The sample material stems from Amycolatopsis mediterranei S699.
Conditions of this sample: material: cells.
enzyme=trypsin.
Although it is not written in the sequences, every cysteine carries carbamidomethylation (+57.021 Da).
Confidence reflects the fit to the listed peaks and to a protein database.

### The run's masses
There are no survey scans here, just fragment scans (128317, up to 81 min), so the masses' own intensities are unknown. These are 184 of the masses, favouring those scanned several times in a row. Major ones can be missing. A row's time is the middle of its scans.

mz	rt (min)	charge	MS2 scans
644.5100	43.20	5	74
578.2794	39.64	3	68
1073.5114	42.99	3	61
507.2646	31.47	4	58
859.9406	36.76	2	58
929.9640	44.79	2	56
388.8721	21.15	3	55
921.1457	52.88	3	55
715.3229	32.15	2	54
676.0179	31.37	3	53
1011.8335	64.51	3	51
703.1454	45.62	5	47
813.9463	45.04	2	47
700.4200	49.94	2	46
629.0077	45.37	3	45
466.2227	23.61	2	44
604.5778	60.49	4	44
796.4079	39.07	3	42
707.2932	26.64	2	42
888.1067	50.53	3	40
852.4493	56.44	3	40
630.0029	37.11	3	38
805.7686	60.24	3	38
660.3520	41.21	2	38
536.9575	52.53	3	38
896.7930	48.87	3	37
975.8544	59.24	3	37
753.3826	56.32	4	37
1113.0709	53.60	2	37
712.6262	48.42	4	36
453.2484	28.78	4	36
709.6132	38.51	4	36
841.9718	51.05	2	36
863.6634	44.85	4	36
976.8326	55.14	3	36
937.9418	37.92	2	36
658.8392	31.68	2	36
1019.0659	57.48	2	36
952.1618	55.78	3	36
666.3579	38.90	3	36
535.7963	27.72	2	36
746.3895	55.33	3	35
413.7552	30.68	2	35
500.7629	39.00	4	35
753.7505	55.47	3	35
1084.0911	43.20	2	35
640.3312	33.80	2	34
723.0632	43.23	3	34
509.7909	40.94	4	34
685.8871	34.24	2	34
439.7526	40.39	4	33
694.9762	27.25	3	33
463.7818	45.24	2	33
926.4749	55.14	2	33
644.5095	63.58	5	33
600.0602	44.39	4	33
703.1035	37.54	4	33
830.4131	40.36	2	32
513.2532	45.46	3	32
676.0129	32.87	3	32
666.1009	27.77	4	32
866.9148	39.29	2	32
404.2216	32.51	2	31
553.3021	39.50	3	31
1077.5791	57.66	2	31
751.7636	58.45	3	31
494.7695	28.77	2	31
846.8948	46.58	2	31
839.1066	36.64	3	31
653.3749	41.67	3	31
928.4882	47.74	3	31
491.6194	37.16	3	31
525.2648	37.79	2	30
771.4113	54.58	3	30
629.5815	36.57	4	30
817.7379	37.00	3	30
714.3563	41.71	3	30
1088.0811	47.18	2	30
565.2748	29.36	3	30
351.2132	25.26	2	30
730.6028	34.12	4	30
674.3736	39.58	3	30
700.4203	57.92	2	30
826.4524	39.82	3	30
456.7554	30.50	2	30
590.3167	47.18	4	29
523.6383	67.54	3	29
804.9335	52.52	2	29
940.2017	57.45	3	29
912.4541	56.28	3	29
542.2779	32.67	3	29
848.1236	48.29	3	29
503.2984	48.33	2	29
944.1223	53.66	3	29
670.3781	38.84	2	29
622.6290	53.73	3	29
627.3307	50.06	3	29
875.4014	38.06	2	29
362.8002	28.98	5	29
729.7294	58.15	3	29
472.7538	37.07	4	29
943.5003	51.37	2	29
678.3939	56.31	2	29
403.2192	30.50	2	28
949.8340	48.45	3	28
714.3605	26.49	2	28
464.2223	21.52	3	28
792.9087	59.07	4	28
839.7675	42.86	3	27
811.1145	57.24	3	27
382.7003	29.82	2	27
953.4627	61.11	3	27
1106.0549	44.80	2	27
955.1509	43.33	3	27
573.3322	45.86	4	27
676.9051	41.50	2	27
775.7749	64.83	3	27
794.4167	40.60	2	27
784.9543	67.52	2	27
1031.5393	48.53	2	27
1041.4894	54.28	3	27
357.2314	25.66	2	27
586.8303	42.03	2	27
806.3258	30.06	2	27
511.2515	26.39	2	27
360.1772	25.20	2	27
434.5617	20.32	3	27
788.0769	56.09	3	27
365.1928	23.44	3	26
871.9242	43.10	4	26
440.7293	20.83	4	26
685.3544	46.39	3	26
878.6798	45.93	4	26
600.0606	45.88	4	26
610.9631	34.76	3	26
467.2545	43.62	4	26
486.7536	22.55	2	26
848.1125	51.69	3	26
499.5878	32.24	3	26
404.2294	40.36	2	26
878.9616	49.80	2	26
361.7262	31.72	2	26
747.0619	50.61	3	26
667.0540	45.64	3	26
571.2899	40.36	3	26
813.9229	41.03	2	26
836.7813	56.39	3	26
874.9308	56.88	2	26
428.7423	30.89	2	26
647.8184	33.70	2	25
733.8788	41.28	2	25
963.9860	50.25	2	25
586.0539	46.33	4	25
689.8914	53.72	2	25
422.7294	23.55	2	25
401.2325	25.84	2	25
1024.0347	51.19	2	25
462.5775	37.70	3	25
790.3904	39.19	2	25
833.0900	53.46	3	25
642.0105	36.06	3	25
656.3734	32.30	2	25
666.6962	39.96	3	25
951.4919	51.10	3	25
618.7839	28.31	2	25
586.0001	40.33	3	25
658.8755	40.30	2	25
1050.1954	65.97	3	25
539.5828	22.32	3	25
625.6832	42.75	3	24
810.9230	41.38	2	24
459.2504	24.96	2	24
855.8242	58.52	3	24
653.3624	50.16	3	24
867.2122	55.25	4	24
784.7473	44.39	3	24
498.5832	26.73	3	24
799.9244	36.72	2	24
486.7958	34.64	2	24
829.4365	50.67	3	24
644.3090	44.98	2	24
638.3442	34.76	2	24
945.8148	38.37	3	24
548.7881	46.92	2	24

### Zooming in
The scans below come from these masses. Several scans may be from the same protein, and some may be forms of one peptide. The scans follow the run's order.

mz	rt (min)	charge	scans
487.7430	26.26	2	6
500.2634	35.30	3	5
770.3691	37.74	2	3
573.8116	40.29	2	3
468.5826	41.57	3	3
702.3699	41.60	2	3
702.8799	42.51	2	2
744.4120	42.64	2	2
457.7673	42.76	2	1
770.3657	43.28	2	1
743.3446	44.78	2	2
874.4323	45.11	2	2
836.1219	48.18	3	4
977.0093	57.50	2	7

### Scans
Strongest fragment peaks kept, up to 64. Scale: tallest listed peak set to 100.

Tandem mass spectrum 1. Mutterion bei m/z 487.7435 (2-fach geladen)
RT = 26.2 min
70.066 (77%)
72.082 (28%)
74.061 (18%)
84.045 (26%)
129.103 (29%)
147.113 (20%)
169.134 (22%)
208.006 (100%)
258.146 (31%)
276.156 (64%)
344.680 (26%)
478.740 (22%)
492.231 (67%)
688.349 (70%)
Annotation: y1 = 147.113, y2 = 276.156, y4 = 492.231, y6 = 688.349, y6(2+) = 344.680, y1-H2O = 129.103, y2-H2O = 258.146, p-H2O(2+) = 478.740, P immonium = 70.066, V immonium = 72.082, T immonium = 74.061, E-H2O immonium = 84.045
Possible identities:
* QGTPVTDEK 99%
Protein: ABC transporter substrate-binding protein (RAM_46495, A0A9R0P7P3)

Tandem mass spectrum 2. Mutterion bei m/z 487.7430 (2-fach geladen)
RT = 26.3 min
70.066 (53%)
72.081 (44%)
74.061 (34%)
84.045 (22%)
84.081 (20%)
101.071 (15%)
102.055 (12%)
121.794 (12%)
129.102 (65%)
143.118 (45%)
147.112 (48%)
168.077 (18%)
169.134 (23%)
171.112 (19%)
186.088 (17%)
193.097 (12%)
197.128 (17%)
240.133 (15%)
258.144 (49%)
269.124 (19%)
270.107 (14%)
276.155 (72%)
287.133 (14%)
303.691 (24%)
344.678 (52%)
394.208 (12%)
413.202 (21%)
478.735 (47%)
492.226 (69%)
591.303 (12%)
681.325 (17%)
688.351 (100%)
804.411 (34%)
Same precursor as scan 1 and at about the same time. The peaks in common include that scan's y1, y2, y4, y6 and y6(2+).
Annotation: y1 = 147.112, y2 = 276.155, y4 = 492.226, y5 = 591.303, y6 = 688.351, y6(2+) = 344.678, b2 = 186.088, b3 = 287.133, y1-H2O = 129.102, y2-H2O = 258.144, b2-H2O = 168.077, b3-H2O = 269.124, b3-NH3 = 270.107, b7-H2O = 681.325, a1 = 101.071, p-H2O(2+) = 478.735, internal PV-CO = 169.134, internal PV = 197.128, internal PVTD = 413.202, P immonium = 70.066, V immonium = 72.081, T immonium = 74.061, E-H2O immonium = 84.045, K-NH3 immonium = 84.081, E immonium = 102.055
Possible identities:
* QGTPVTDEK 99%
Protein: ABC transporter substrate-binding protein (RAM_46495, A0A9R0P7P3)

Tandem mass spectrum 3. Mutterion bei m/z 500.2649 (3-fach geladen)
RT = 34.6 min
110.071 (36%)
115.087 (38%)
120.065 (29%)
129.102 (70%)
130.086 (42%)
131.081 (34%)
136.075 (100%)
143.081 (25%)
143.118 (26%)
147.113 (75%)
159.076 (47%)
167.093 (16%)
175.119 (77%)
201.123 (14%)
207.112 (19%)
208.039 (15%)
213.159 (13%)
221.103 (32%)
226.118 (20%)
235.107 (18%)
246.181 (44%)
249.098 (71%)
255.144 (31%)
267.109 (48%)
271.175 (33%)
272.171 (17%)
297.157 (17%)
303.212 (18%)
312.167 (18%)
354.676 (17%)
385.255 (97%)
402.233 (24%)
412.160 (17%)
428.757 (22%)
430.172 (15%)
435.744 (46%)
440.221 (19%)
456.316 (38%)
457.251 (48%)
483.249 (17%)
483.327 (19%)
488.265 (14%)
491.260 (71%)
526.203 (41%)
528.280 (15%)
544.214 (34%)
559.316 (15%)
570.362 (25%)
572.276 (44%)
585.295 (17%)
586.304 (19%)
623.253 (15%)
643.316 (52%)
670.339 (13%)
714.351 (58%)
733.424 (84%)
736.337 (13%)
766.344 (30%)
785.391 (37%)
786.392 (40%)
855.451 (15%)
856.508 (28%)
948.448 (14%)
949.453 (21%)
Annotation: no assignments
Possible identities: not identified

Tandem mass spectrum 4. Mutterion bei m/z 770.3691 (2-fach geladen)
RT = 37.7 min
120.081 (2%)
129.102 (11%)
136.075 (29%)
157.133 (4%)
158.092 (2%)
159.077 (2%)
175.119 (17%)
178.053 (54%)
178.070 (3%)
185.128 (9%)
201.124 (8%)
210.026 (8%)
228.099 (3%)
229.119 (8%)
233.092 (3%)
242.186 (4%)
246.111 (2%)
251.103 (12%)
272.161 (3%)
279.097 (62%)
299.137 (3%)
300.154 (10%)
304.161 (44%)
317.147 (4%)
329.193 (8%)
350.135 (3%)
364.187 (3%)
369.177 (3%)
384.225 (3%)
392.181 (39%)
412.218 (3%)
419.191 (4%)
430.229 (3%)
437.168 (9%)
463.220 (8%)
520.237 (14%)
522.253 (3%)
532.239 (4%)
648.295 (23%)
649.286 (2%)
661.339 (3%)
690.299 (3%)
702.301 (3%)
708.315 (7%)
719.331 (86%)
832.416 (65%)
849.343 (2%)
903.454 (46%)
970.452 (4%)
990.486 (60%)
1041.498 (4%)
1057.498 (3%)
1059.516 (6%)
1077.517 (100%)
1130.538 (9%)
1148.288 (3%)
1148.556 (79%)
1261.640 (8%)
Annotation: y1 = 175.119, y2 = 304.161, y3 = 419.191, y4 = 520.237, y5 = 648.295, y6 = 719.331, y7 = 832.416, y8 = 903.454, y9 = 990.486, y10 = 1077.517, y11 = 1148.556, y12 = 1261.640, b2 = 279.097, b3 = 392.181, b4 = 463.220, b7 = 708.315, y1-NH3 = 158.092, y6-NH3 = 702.301, y10-H2O = 1059.516, y11-H2O = 1130.538, b5-H2O = 532.239, a2 = 251.103, a3 = 364.187, internal IA-CO = 157.133, internal AS = 159.077, internal IA = 185.128, internal DI-CO = 201.124, internal ASS-H2O = 228.099, internal DI = 229.119, internal ASS = 246.111, internal IAS = 272.161, internal DIA = 300.154, internal ASSA = 317.147, internal AIAQ = 384.225, Y immonium = 136.075
Possible identities:
* YDIASSAIAQTDER 99%
Protein: ABC transporter substrate-binding protein (RAM_46495, A0A9R0P7P3)

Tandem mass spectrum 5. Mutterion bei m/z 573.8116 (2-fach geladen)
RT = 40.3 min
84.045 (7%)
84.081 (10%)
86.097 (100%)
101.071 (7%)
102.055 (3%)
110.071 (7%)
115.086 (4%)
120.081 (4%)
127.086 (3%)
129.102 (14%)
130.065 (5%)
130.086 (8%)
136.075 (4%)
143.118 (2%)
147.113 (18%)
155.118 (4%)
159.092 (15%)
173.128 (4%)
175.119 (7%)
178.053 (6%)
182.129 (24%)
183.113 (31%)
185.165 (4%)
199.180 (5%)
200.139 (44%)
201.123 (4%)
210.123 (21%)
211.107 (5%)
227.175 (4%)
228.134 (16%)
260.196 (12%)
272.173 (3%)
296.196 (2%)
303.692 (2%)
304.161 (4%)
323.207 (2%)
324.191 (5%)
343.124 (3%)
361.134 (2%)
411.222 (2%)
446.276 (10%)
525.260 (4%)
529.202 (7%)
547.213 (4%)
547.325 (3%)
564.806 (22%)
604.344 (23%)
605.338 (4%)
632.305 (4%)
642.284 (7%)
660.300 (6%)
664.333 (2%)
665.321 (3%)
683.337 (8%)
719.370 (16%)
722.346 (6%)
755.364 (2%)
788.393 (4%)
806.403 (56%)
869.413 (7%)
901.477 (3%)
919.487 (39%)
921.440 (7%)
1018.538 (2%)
Annotation: y1 = 147.113, y2 = 260.196, y3 = 446.276, y4 = 547.325, y5 = 604.344, y6 = 719.370, y7 = 806.403, y8 = 919.487, b2 = 228.134, y1-H2O = 129.102, y1-NH3 = 130.086, y7-H2O = 788.393, y8-H2O = 901.477, b2-H2O = 210.123, b2-NH3 = 211.107, b3-H2O = 323.207, b3-NH3 = 324.191, b4-NH3 = 411.222, b7-H2O = 683.337, b8-H2O = 869.413, a1 = 101.071, a2 = 200.139, p-H2O(2+) = 564.806, internal IS-CO = 173.128, internal IS-H2O = 183.113, internal IS = 201.123, internal SDGT = 361.134, Q-NH3 immonium = 84.045, K-NH3 immonium = 84.081, L/I immonium = 86.097, W immonium = 159.092
Possible identities:
* QVISDGTWLK 99%
Protein: ABC transporter substrate-binding protein (RAM_46495, A0A9R0P7P3)

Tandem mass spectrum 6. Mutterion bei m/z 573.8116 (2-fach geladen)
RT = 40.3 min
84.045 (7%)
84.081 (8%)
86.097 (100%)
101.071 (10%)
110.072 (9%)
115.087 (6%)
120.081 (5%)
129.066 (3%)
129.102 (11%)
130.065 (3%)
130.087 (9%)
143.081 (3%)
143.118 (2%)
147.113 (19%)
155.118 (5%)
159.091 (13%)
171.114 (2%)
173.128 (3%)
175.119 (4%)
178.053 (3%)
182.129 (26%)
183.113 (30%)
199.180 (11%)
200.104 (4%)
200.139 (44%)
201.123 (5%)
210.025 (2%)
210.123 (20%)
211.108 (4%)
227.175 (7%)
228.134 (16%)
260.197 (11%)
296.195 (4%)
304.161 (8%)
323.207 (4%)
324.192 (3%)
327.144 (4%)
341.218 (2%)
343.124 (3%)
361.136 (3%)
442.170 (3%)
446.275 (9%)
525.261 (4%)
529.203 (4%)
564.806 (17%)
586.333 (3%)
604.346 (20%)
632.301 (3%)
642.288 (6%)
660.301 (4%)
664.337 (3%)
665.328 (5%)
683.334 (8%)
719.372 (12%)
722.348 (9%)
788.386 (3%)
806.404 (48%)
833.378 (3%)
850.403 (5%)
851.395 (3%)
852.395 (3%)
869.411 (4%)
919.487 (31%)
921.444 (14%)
Same precursor as scan 5 and at about the same time. Shared peaks include that scan's b2, y1, y2, y3, y5, y6, y7 and y8.
Annotation: y1 = 147.113, y2 = 260.197, y3 = 446.275, y5 = 604.346, y6 = 719.372, y7 = 806.404, y8 = 919.487, b2 = 228.134, b3 = 341.218, y1-H2O = 129.102, y1-NH3 = 130.087, y5-H2O = 586.333, y7-H2O = 788.386, b2-H2O = 210.123, b2-NH3 = 211.108, b3-H2O = 323.207, b3-NH3 = 324.192, b5-H2O = 525.261, b7-H2O = 683.334, b8-H2O = 869.411, a1 = 101.071, a2 = 200.139, p-H2O(2+) = 564.806, internal IS-CO = 173.128, internal IS-H2O = 183.113, internal IS = 201.123, internal SDGT = 361.136, Q-NH3 immonium = 84.045, K-NH3 immonium = 84.081, L/I immonium = 86.097, W immonium = 159.091
Possible identities:
* QVISDGTWLK 99%
Protein: ABC transporter substrate-binding protein (RAM_46495, A0A9R0P7P3)

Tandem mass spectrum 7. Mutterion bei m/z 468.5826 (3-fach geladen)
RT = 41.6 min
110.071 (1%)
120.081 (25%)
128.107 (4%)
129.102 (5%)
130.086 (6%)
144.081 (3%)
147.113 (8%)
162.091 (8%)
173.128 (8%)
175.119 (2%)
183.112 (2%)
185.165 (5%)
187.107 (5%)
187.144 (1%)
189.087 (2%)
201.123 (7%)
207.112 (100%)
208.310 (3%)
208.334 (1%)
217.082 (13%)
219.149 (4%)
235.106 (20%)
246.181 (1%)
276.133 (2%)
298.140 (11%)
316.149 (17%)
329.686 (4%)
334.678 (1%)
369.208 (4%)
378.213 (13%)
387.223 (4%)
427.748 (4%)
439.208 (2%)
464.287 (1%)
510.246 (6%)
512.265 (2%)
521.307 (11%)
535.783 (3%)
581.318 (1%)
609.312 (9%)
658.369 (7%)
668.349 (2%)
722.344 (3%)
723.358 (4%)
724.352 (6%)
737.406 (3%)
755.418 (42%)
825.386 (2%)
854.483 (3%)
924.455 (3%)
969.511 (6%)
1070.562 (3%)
Annotation: y1 = 147.113, y2 = 246.181, y4 = 464.287, y5 = 521.307, y6 = 658.369, y6(2+) = 329.686, y7 = 755.418, y7(2+) = 378.213, y8 = 854.483, y8(2+) = 427.748, y9 = 969.511, y10 = 1070.562, y10(2+) = 535.783, b2 = 235.106, y1-H2O = 129.102, y1-NH3 = 130.086, a2 = 207.112, internal VT-CO = 173.128, internal VT-H2O = 183.112, internal TD-CO = 189.087, internal VT = 201.123, internal TD = 217.082, internal GFA = 276.133, internal VTD-H2O = 298.140, internal VTD = 316.149, internal PHGF = 439.208, internal PHGFA = 510.246, internal PHGFAV = 609.312, H immonium = 110.071, F immonium = 120.081
Possible identities:
* SFVTDVPHGFAVK 99%
Protein: ABC transporter substrate-binding protein (RAM_46495, A0A9R0P7P3)

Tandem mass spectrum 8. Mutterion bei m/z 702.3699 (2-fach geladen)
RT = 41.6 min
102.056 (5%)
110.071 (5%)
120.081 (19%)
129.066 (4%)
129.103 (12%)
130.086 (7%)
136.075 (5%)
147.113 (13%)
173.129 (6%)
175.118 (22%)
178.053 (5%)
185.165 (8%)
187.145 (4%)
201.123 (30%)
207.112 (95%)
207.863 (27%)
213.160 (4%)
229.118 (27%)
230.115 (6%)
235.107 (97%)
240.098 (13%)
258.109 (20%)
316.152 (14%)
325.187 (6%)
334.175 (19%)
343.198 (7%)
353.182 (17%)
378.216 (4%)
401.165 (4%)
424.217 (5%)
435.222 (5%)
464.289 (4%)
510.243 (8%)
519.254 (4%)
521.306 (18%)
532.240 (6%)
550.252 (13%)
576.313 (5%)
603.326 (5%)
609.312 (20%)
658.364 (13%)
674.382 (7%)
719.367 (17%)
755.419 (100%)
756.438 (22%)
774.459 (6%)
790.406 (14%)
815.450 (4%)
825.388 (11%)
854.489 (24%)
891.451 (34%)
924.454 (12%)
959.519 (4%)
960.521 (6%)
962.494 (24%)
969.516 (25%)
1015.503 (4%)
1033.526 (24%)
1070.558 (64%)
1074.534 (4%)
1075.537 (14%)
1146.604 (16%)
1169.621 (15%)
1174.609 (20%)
Same neutral mass as scan 7, at another charge and at about the same time. The peaks in common include scan 7's y4, y5, y6, y7, y7(2+), y8, y9 and y10.
Annotation: y1 = 147.113, y4 = 464.289, y5 = 521.306, y6 = 658.364, y7 = 755.419, y7(2+) = 378.216, y8 = 854.489, y9 = 969.516, y10 = 1070.558, y11 = 1169.621, b2 = 235.107, b3 = 334.175, b4 = 435.222, b5 = 550.252, y1-H2O = 129.103, y1-NH3 = 130.086, y11-H2O(2+) = 576.313, b5-H2O = 532.240, a2 = 207.112, internal VT-CO = 173.129, internal VT = 201.123, internal VTD = 316.152, internal PHGFA = 510.243, internal PHGFAV = 609.312, H immonium = 110.071, F immonium = 120.081
Possible identities:
* SFVTDVPHGFAVK 99%
Protein: ABC transporter substrate-binding protein (RAM_46495, A0A9R0P7P3)
Probable second peptide in the scan: EQIAATASISAADR [z=2] - y1 = 175.118, b2 = 258.109, y5 = 519.254, y7 = 719.367, y8 = 790.406, y9 = 891.451, y10 = 962.494, y11 = 1033.526, y12 = 1146.604

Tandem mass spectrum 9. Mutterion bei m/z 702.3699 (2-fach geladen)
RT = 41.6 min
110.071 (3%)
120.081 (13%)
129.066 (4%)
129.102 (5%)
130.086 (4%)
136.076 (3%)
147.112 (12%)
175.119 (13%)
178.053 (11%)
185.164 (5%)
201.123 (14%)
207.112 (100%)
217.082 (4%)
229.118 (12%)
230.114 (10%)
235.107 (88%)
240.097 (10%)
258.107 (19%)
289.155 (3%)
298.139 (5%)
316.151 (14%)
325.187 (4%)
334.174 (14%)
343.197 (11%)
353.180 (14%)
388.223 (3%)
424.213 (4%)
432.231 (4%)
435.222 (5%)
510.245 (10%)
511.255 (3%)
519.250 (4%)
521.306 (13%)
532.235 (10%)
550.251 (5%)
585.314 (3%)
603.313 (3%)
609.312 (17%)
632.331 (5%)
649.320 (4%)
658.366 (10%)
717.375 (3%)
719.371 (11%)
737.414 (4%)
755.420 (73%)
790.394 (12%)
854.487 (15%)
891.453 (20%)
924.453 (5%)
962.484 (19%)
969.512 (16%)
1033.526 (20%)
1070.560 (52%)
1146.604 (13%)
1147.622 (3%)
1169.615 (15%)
The same precursor as scan 8 and at about the same time. Shared peaks include that scan's b5, y1, y5, y6, y7, y8, y9 and y10.
Annotation: y1 = 147.112, y5 = 521.306, y6 = 658.366, y7 = 755.420, y8 = 854.487, y9 = 969.512, y10 = 1070.560, y11(2+) = 585.314, b2 = 235.107, b3 = 334.174, b4 = 435.222, b5 = 550.251, b6 = 649.320, y1-H2O = 129.102, y1-NH3 = 130.086, b5-H2O = 532.235, a2 = 207.112, internal VT = 201.123, internal TD = 217.082, internal VTD-H2O = 298.139, internal VTD = 316.151, internal PHGFA = 510.245, internal PHGFAV = 609.312, H immonium = 110.071, F immonium = 120.081
Possible identities:
* SFVTDVPHGFAVK 99%
Protein: ABC transporter substrate-binding protein (RAM_46495, A0A9R0P7P3)
Probable second peptide in the scan: EQIAATASISAADR [z=2] - y1 = 175.119, b2 = 258.107, y5 = 519.250, y6 = 632.331, y7 = 719.371, y9 = 891.453, y10 = 962.484, y11 = 1033.526, y12 = 1146.604

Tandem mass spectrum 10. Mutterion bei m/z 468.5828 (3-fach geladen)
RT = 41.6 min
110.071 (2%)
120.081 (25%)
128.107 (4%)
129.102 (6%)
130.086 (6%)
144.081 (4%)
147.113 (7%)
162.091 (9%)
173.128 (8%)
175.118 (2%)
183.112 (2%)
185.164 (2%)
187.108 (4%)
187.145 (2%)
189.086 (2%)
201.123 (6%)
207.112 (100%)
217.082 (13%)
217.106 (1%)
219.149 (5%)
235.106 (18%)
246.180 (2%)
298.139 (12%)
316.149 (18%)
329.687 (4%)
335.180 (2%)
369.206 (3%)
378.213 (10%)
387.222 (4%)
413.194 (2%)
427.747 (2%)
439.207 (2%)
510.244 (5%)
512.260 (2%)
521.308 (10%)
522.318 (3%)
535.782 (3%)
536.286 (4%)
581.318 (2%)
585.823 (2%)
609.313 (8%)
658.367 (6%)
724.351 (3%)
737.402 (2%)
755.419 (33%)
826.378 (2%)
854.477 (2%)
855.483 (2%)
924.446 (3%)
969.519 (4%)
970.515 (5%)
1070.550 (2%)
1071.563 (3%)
Same precursor as scan 7 and at about the same time. The peaks in common include that scan's y6(2+), y7, y7(2+), y8, y8(2+), y9, y10 and y10(2+).
Annotation: y1 = 147.113, y2 = 246.180, y5 = 521.308, y6 = 658.367, y6(2+) = 329.687, y7 = 755.419, y7(2+) = 378.213, y8 = 854.477, y8(2+) = 427.747, y9 = 969.519, y10 = 1070.550, y10(2+) = 535.782, b2 = 235.106, y1-H2O = 129.102, y1-NH3 = 130.086, a2 = 207.112, internal VT-CO = 173.128, internal VT-H2O = 183.112, internal TD-CO = 189.086, internal VT = 201.123, internal TD = 217.082, internal VTD-H2O = 298.139, internal VTD = 316.149, internal HGFA = 413.194, internal PHGF = 439.207, internal PHGFA = 510.244, internal PHGFAV = 609.313, H immonium = 110.071, F immonium = 120.081, y8 iso1 = 855.483, y9 iso1 = 970.515
Possible identities:
* SFVTDVPHGFAVK 99%
Protein: ABC transporter substrate-binding protein (RAM_46495, A0A9R0P7P3)

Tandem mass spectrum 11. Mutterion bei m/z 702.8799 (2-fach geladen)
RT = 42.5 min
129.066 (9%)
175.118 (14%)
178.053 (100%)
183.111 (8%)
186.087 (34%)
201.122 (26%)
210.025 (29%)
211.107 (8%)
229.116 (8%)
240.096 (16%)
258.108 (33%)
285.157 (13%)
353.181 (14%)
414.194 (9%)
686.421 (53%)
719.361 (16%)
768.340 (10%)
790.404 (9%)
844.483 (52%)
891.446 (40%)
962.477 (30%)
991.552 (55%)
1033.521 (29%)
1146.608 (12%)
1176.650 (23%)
Annotation: y1 = 175.118, y6 = 686.421, y8 = 844.483, y9 = 991.552, y11 = 1176.650, b2 = 229.116, b4 = 414.194, b2-H2O = 211.107, a2 = 201.122, internal VGQ = 285.157
Possible identities:
* EVGQFGTPSLITR 90%
Protein: Multidrug ABC transporter ATPase/permease (RAM_26860, A0A9R0P0A3)
Probable second peptide in the scan: EQIAATASISAADR [z=2] - b2 = 258.108, y7 = 719.361, y8 = 790.404, y9 = 891.446, y11 = 1033.521, y12 = 1146.608

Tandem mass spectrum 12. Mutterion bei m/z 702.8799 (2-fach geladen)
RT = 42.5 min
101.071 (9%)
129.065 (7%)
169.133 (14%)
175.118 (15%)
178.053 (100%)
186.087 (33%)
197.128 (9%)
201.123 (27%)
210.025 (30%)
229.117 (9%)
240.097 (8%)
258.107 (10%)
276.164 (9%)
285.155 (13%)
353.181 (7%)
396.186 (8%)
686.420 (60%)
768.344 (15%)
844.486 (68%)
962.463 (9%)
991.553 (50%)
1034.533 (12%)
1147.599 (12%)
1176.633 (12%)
Same precursor as scan 11 and at about the same time. Recurring here: that scan's b2, y1, y6, y8, y9 and y11.
Annotation: y1 = 175.118, y2 = 276.164, y6 = 686.420, y8 = 844.486, y9 = 991.553, y11 = 1176.633, b2 = 229.117, b4-H2O = 396.186, a2 = 201.123, internal GQ = 186.087, internal VGQ = 285.155, Q immonium = 101.071
Possible identities:
* EVGQFGTPSLITR 99%
Protein: Multidrug ABC transporter ATPase/permease (RAM_26860, A0A9R0P0A3)

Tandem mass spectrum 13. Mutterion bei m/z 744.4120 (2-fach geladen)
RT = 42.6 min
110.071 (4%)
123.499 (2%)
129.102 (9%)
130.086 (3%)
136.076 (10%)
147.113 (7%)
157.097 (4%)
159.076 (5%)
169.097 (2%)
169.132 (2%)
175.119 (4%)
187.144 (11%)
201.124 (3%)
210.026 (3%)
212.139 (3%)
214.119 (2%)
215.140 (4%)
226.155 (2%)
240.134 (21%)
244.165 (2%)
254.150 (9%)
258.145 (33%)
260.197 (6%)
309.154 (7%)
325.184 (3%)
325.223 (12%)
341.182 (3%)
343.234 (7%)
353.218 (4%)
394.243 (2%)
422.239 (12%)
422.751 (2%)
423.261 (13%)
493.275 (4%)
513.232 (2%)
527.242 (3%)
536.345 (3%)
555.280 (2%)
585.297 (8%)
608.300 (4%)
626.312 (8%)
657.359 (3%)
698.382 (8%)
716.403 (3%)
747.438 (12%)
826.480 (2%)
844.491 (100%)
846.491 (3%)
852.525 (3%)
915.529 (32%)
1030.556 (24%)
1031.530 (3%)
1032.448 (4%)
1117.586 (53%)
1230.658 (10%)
Annotation: y1 = 147.113, y2 = 260.197, y3 = 423.261, y4 = 536.345, y6 = 747.438, y7 = 844.491, y7(2+) = 422.751, y8 = 915.529, y9 = 1030.556, y10 = 1117.586, b2 = 157.097, b3 = 258.145, y1-NH3 = 130.086, y12-H2O(2+) = 657.359, b3-H2O = 240.134, b4-H2O = 353.218, b6-H2O = 555.280, b7-H2O = 626.312, a2 = 129.102, internal GT = 159.076, internal AP = 169.097, internal TL-CO = 187.144, internal LS = 201.124, internal TL = 215.140, internal PPN = 309.154, internal PNI = 325.184, internal PPNI = 422.239, internal PPNIYL = 698.382, Y immonium = 136.076
Possible identities:
* VGTLSDAPPNIYLK 99%
Protein: ABC transporter substrate-binding protein (RAM_46495, A0A9R0P7P3)

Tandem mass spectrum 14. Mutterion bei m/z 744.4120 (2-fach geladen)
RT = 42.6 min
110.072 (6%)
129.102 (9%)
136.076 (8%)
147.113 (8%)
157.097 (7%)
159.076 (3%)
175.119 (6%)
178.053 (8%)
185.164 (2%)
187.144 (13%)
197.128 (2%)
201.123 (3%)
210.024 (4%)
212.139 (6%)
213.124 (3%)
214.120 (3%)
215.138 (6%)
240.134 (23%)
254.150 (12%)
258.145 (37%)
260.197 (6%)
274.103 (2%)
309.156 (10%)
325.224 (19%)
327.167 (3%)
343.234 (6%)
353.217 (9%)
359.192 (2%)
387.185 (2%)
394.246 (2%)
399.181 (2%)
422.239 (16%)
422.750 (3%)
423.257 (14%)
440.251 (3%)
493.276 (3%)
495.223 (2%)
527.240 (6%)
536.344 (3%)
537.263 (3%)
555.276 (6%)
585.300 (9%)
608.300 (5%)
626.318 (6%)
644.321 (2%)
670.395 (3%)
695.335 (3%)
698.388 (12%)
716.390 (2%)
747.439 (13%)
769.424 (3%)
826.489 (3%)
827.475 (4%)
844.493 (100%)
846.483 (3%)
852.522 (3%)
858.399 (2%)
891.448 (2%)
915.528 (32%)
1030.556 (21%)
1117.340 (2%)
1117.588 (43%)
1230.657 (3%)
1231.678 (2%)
Same precursor as scan 13 and at about the same time. Recurring here: that scan's y3, y4, y6, y7, y7(2+), y8, y9 and y10.
Annotation: y1 = 147.113, y2 = 260.197, y3 = 423.257, y4 = 536.344, y6 = 747.439, y7 = 844.493, y7(2+) = 422.750, y8 = 915.528, y9 = 1030.556, y10 = 1117.588, b2 = 157.097, b3 = 258.145, b7 = 644.321, b3-H2O = 240.134, b4-H2O = 353.217, b5-H2O = 440.251, b6-H2O = 555.276, b7-H2O = 626.318, a2 = 129.102, internal GT = 159.076, internal TL-CO = 187.144, internal TL-H2O = 197.128, internal LS = 201.123, internal TL = 215.138, internal SDA = 274.103, internal PPN = 309.156, internal GTLS = 359.192, internal LSDA = 387.185, internal PPNI = 422.239, internal PPNIY = 585.300, internal PPNIYL = 698.388, Y immonium = 136.076
Possible identities:
* VGTLSDAPPNIYLK 99%
Protein: ABC transporter substrate-binding protein (RAM_46495, A0A9R0P7P3)

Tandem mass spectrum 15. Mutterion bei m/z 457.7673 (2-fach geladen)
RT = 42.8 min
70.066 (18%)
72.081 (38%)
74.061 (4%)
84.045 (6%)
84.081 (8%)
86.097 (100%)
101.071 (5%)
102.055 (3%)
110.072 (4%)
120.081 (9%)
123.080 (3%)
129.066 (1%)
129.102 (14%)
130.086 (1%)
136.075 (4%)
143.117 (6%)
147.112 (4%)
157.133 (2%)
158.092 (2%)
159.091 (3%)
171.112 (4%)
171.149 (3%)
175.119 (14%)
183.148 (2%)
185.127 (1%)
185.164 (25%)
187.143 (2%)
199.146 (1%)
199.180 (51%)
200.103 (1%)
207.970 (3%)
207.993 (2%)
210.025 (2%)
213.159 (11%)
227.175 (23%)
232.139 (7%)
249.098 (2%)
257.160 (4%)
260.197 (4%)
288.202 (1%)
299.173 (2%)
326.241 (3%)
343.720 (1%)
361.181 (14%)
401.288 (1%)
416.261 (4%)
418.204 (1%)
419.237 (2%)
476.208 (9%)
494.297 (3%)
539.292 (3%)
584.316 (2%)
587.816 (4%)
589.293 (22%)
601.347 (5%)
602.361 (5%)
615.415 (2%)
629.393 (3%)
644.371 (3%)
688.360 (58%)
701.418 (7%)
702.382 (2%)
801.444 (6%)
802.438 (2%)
Annotation: y1 = 175.119, y2 = 232.139, y3 = 361.181, y4 = 476.208, y5 = 589.293, y6 = 688.360, y7 = 801.444, b2 = 227.175, b3 = 326.241, y1-NH3 = 158.092, a2 = 199.180, internal IV-CO = 185.164, internal IV = 213.159, V immonium = 72.081, E-H2O immonium = 84.045, L/I immonium = 86.097, E immonium = 102.055
Possible identities:
* IIVLDEGR 99%
Protein: Multidrug ABC transporter ATPase/permease (RAM_26860, A0A9R0P0A3)

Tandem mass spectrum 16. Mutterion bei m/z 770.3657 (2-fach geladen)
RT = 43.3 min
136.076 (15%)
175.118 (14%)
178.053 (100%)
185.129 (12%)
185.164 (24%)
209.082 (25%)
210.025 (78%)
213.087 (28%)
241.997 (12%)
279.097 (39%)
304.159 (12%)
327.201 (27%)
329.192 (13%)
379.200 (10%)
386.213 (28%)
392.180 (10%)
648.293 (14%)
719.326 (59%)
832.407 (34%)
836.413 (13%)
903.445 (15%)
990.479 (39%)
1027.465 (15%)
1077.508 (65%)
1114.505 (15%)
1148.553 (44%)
Same precursor as scan 4, but 6 min later. Shared peaks include scan 4's y2, y5, y6, y7, y8, y9, y10 and y11.
Annotation: y1 = 175.118, y2 = 304.159, y5 = 648.293, y6 = 719.326, y7 = 832.407, y8 = 903.445, y9 = 990.479, y10 = 1077.508, y11 = 1148.553, b2 = 279.097, b3 = 392.180, internal IA = 185.129, Y immonium = 136.076
Possible identities:
* YDIASSAIAQTDER 99%
Protein: ABC transporter substrate-binding protein (RAM_46495, A0A9R0P7P3)

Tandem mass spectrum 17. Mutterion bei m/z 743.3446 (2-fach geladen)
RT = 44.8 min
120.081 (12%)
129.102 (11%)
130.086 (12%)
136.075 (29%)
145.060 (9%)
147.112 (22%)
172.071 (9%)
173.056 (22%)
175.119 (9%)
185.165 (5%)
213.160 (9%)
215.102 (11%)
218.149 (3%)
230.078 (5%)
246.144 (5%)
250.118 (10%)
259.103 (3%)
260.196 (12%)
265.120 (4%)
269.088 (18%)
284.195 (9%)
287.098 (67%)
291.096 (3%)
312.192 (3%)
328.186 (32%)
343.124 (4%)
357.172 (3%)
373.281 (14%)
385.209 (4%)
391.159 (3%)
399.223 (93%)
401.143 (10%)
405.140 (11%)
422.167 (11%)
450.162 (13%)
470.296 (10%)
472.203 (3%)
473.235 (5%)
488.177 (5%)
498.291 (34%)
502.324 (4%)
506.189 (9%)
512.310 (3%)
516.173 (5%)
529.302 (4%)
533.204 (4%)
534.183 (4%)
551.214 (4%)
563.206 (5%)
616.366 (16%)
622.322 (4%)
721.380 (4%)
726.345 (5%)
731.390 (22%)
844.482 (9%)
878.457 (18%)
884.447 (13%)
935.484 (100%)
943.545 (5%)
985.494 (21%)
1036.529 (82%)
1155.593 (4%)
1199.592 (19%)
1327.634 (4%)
Annotation: y1 = 147.112, y2 = 260.196, y3 = 373.281, y4 = 502.324, y5 = 616.366, y6 = 731.390, y7 = 878.457, y8 = 935.484, y9 = 1036.529, y10 = 1199.592, b2 = 173.056, b3 = 287.098, b4 = 450.162, b5 = 551.214, y1-H2O = 129.102, y1-NH3 = 130.086, b3-H2O = 269.088, b5-H2O = 533.204, b5-NH3 = 534.183, a2 = 145.060, a3 = 259.103, a4 = 422.167, internal GN = 172.071, internal DN = 230.078, internal YT = 265.120, internal DNEL = 472.203, internal FDNE = 506.189, F immonium = 120.081, Y immonium = 136.075
Possible identities:
* DGNYTGFDNELLK 99%
Protein: ABC transporter substrate-binding protein (RAM_46495, A0A9R0P7P3)

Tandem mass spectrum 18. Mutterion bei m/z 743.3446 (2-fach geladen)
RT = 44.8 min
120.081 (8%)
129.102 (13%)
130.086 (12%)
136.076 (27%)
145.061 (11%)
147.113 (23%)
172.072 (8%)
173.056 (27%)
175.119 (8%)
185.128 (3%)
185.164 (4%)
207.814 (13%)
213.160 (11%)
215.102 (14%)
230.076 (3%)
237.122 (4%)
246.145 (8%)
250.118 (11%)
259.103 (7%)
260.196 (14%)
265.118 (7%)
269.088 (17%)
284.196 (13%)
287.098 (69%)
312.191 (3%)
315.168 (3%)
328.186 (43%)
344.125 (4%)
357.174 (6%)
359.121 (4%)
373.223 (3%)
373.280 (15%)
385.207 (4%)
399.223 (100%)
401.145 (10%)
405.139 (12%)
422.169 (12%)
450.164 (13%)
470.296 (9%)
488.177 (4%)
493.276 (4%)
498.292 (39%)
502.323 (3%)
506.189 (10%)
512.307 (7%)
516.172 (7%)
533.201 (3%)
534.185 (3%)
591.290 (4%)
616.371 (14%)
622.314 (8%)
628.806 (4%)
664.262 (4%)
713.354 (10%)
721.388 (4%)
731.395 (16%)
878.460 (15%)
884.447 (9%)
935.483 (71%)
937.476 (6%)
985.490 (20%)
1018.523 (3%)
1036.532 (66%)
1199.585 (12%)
Same precursor as scan 17 and at about the same time. The peaks in common include scan 17's y3, y4, y5, y6, y7, y8, y9 and y10.
Annotation: y1 = 147.113, y2 = 260.196, y3 = 373.280, y4 = 502.323, y5 = 616.371, y6 = 731.395, y7 = 878.460, y8 = 935.483, y9 = 1036.532, y10 = 1199.585, b2 = 173.056, b3 = 287.098, b4 = 450.164, y1-H2O = 129.102, y1-NH3 = 130.086, y9-H2O = 1018.523, y10-H2O(2+) = 591.290, b3-H2O = 269.088, b5-H2O = 533.201, b5-NH3 = 534.185, a2 = 145.061, a3 = 259.103, a4 = 422.169, internal GN = 172.072, internal DN = 230.076, internal YT-CO = 237.122, internal YT = 265.118, internal NEL = 357.174, internal DNE = 359.121, internal FDNE = 506.189, F immonium = 120.081, Y immonium = 136.076
Possible identities:
* DGNYTGFDNELLK 99%
Protein: ABC transporter substrate-binding protein (RAM_46495, A0A9R0P7P3)

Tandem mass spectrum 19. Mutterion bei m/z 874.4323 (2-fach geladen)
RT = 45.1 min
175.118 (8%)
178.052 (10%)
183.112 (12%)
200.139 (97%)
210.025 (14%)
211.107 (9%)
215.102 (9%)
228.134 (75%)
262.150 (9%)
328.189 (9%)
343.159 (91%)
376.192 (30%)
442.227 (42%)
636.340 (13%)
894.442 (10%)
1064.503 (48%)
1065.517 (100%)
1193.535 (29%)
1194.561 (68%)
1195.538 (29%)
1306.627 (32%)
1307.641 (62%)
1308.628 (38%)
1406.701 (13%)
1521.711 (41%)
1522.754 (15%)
Annotation: no assignments
Possible identities: no peptide assigned

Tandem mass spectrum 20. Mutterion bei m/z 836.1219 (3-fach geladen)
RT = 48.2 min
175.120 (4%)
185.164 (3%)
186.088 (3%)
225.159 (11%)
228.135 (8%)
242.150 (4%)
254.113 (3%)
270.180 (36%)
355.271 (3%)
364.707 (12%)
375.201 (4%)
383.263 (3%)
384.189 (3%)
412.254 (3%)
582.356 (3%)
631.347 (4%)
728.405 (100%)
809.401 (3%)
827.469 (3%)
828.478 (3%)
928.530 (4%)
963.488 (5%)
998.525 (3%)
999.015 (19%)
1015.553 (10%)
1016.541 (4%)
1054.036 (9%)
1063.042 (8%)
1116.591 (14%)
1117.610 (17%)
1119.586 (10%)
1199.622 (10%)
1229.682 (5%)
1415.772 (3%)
Annotation: y1 = 175.120, y6 = 631.347, y7 = 728.405, y7(2+) = 364.707, y8 = 827.469, y9 = 928.530, y10 = 1015.553, y11 = 1116.591, y12 = 1229.682, y13 = 1415.772, y19(2+) = 998.525, b3 = 270.180, b4 = 383.263, b6 = 582.356, y20-NH3(2+) = 1054.036, a4 = 355.271, internal IQ = 242.150, internal PSAQ = 384.189, internal AVIQ = 412.254, y8 iso1 = 828.478
Possible identities:
* VAVIQATVGDHWLTSTVPSAQAVR 99%
Protein: ABC transporter substrate-binding protein (RAM_46495, A0A9R0P7P3)

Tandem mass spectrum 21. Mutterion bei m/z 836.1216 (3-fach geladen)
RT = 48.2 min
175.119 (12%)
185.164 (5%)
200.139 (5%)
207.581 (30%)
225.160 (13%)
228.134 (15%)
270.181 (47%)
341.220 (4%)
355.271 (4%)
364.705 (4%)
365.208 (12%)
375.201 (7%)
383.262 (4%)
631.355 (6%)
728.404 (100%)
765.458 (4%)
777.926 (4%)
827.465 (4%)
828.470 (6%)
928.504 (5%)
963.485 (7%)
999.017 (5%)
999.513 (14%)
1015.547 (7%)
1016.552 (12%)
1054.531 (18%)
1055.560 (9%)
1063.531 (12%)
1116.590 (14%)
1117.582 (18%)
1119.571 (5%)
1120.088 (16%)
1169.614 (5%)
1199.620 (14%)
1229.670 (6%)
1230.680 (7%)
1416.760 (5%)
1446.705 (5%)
The same precursor as scan 20 and at about the same time. The peaks in common include that scan's y1, y6, y7, y7(2+), y8, y10, y11 and y12.
Annotation: y1 = 175.119, y6 = 631.355, y7 = 728.404, y7(2+) = 364.705, y8 = 827.465, y9 = 928.504, y10 = 1015.547, y11 = 1116.590, y12 = 1229.670, b3 = 270.181, b4 = 383.262, b8-NH3 = 765.458, y12 iso1 = 1230.680
Possible identities:
* VAVIQATVGDHWLTSTVPSAQAVR 90%
Protein: ABC transporter substrate-binding protein (RAM_46495, A0A9R0P7P3)

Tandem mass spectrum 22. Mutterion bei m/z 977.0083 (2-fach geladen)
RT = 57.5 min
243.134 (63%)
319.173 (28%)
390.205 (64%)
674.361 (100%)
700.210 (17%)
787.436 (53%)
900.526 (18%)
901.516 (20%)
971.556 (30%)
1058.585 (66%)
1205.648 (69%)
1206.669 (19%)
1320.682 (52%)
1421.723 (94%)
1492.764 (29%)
Annotation: y3 = 319.173, y7 = 674.361, y8 = 787.436, y9 = 900.526, y10 = 971.556, y11 = 1058.585, y12 = 1205.648, y13 = 1320.682, y14 = 1421.723, y15 = 1492.764, b2 = 243.134, b3 = 390.205
Possible identities:
* LEFAATDFSALLGQVASGR 99%
Protein: ABC transporter substrate-binding protein (RAM_46495, A0A9R0P7P3)

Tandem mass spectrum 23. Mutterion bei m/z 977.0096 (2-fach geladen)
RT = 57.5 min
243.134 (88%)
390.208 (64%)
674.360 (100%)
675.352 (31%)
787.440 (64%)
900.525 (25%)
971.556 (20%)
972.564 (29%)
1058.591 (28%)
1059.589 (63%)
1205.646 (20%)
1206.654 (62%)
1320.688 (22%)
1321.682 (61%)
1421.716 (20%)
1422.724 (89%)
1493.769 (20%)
The same precursor as scan 22 and at about the same time. Shared peaks include that scan's y7, y8, y9, y10, y11, y12, y13 and y14.
Annotation: y7 = 674.360, y8 = 787.440, y9 = 900.525, y10 = 971.556, y11 = 1058.591, y12 = 1205.646, y13 = 1320.688, y14 = 1421.716, b2 = 243.134, b3 = 390.208
Possible identities:
* LEFAATDFSALLGQVASGR 99%
Protein: ABC transporter substrate-binding protein (RAM_46495, A0A9R0P7P3)

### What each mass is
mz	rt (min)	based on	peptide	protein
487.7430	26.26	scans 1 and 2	QGTPVTDEK	ABC transporter substrate-binding protein (A0A9R0P7P3)
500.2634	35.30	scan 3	unknown	-
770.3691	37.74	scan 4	YDIASSAIAQTDER	ABC transporter substrate-binding protein (A0A9R0P7P3)
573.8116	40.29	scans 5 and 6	QVISDGTWLK	ABC transporter substrate-binding protein (A0A9R0P7P3)
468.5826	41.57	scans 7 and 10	SFVTDVPHGFAVK	ABC transporter substrate-binding protein (A0A9R0P7P3)
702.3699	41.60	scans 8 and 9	SFVTDVPHGFAVK	ABC transporter substrate-binding protein (A0A9R0P7P3)
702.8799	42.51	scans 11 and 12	EVGQFGTPSLITR	Multidrug ABC transporter ATPase/permease (A0A9R0P0A3)
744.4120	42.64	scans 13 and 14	VGTLSDAPPNIYLK	ABC transporter substrate-binding protein (A0A9R0P7P3)
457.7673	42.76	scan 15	IIVLDEGR	Multidrug ABC transporter ATPase/permease (A0A9R0P0A3)
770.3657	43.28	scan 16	YDIASSAIAQTDER	ABC transporter substrate-binding protein (A0A9R0P7P3)
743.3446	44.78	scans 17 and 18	DGNYTGFDNELLK	ABC transporter substrate-binding protein (A0A9R0P7P3)
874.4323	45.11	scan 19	unknown	-
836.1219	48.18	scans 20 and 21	VAVIQATVGDHWLTSTVPSAQAVR	ABC transporter substrate-binding protein (A0A9R0P7P3)
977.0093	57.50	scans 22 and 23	LEFAATDFSALLGQVASGR	ABC transporter substrate-binding protein (A0A9R0P7P3)

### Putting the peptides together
- Scans 1, 2, 4, 5, 6, 7, 8, 9, 10, 13, 14, 16, 17, 18, 20, 21, 22 and 23: 8 peptides of ABC transporter substrate-binding protein (RAM_46495, A0A9R0P7P3). These scans cover residues 30-56, 66-98, 119-127, 134-157, 200-212 and 228-237 of its 260 residues.
- Scans 11, 12 and 15: 2 peptides of Multidrug ABC transporter ATPase/permease (RAM_26860, A0A9R0P0A3). These scans cover residues 105-117 and 539-546 of its 577 residues.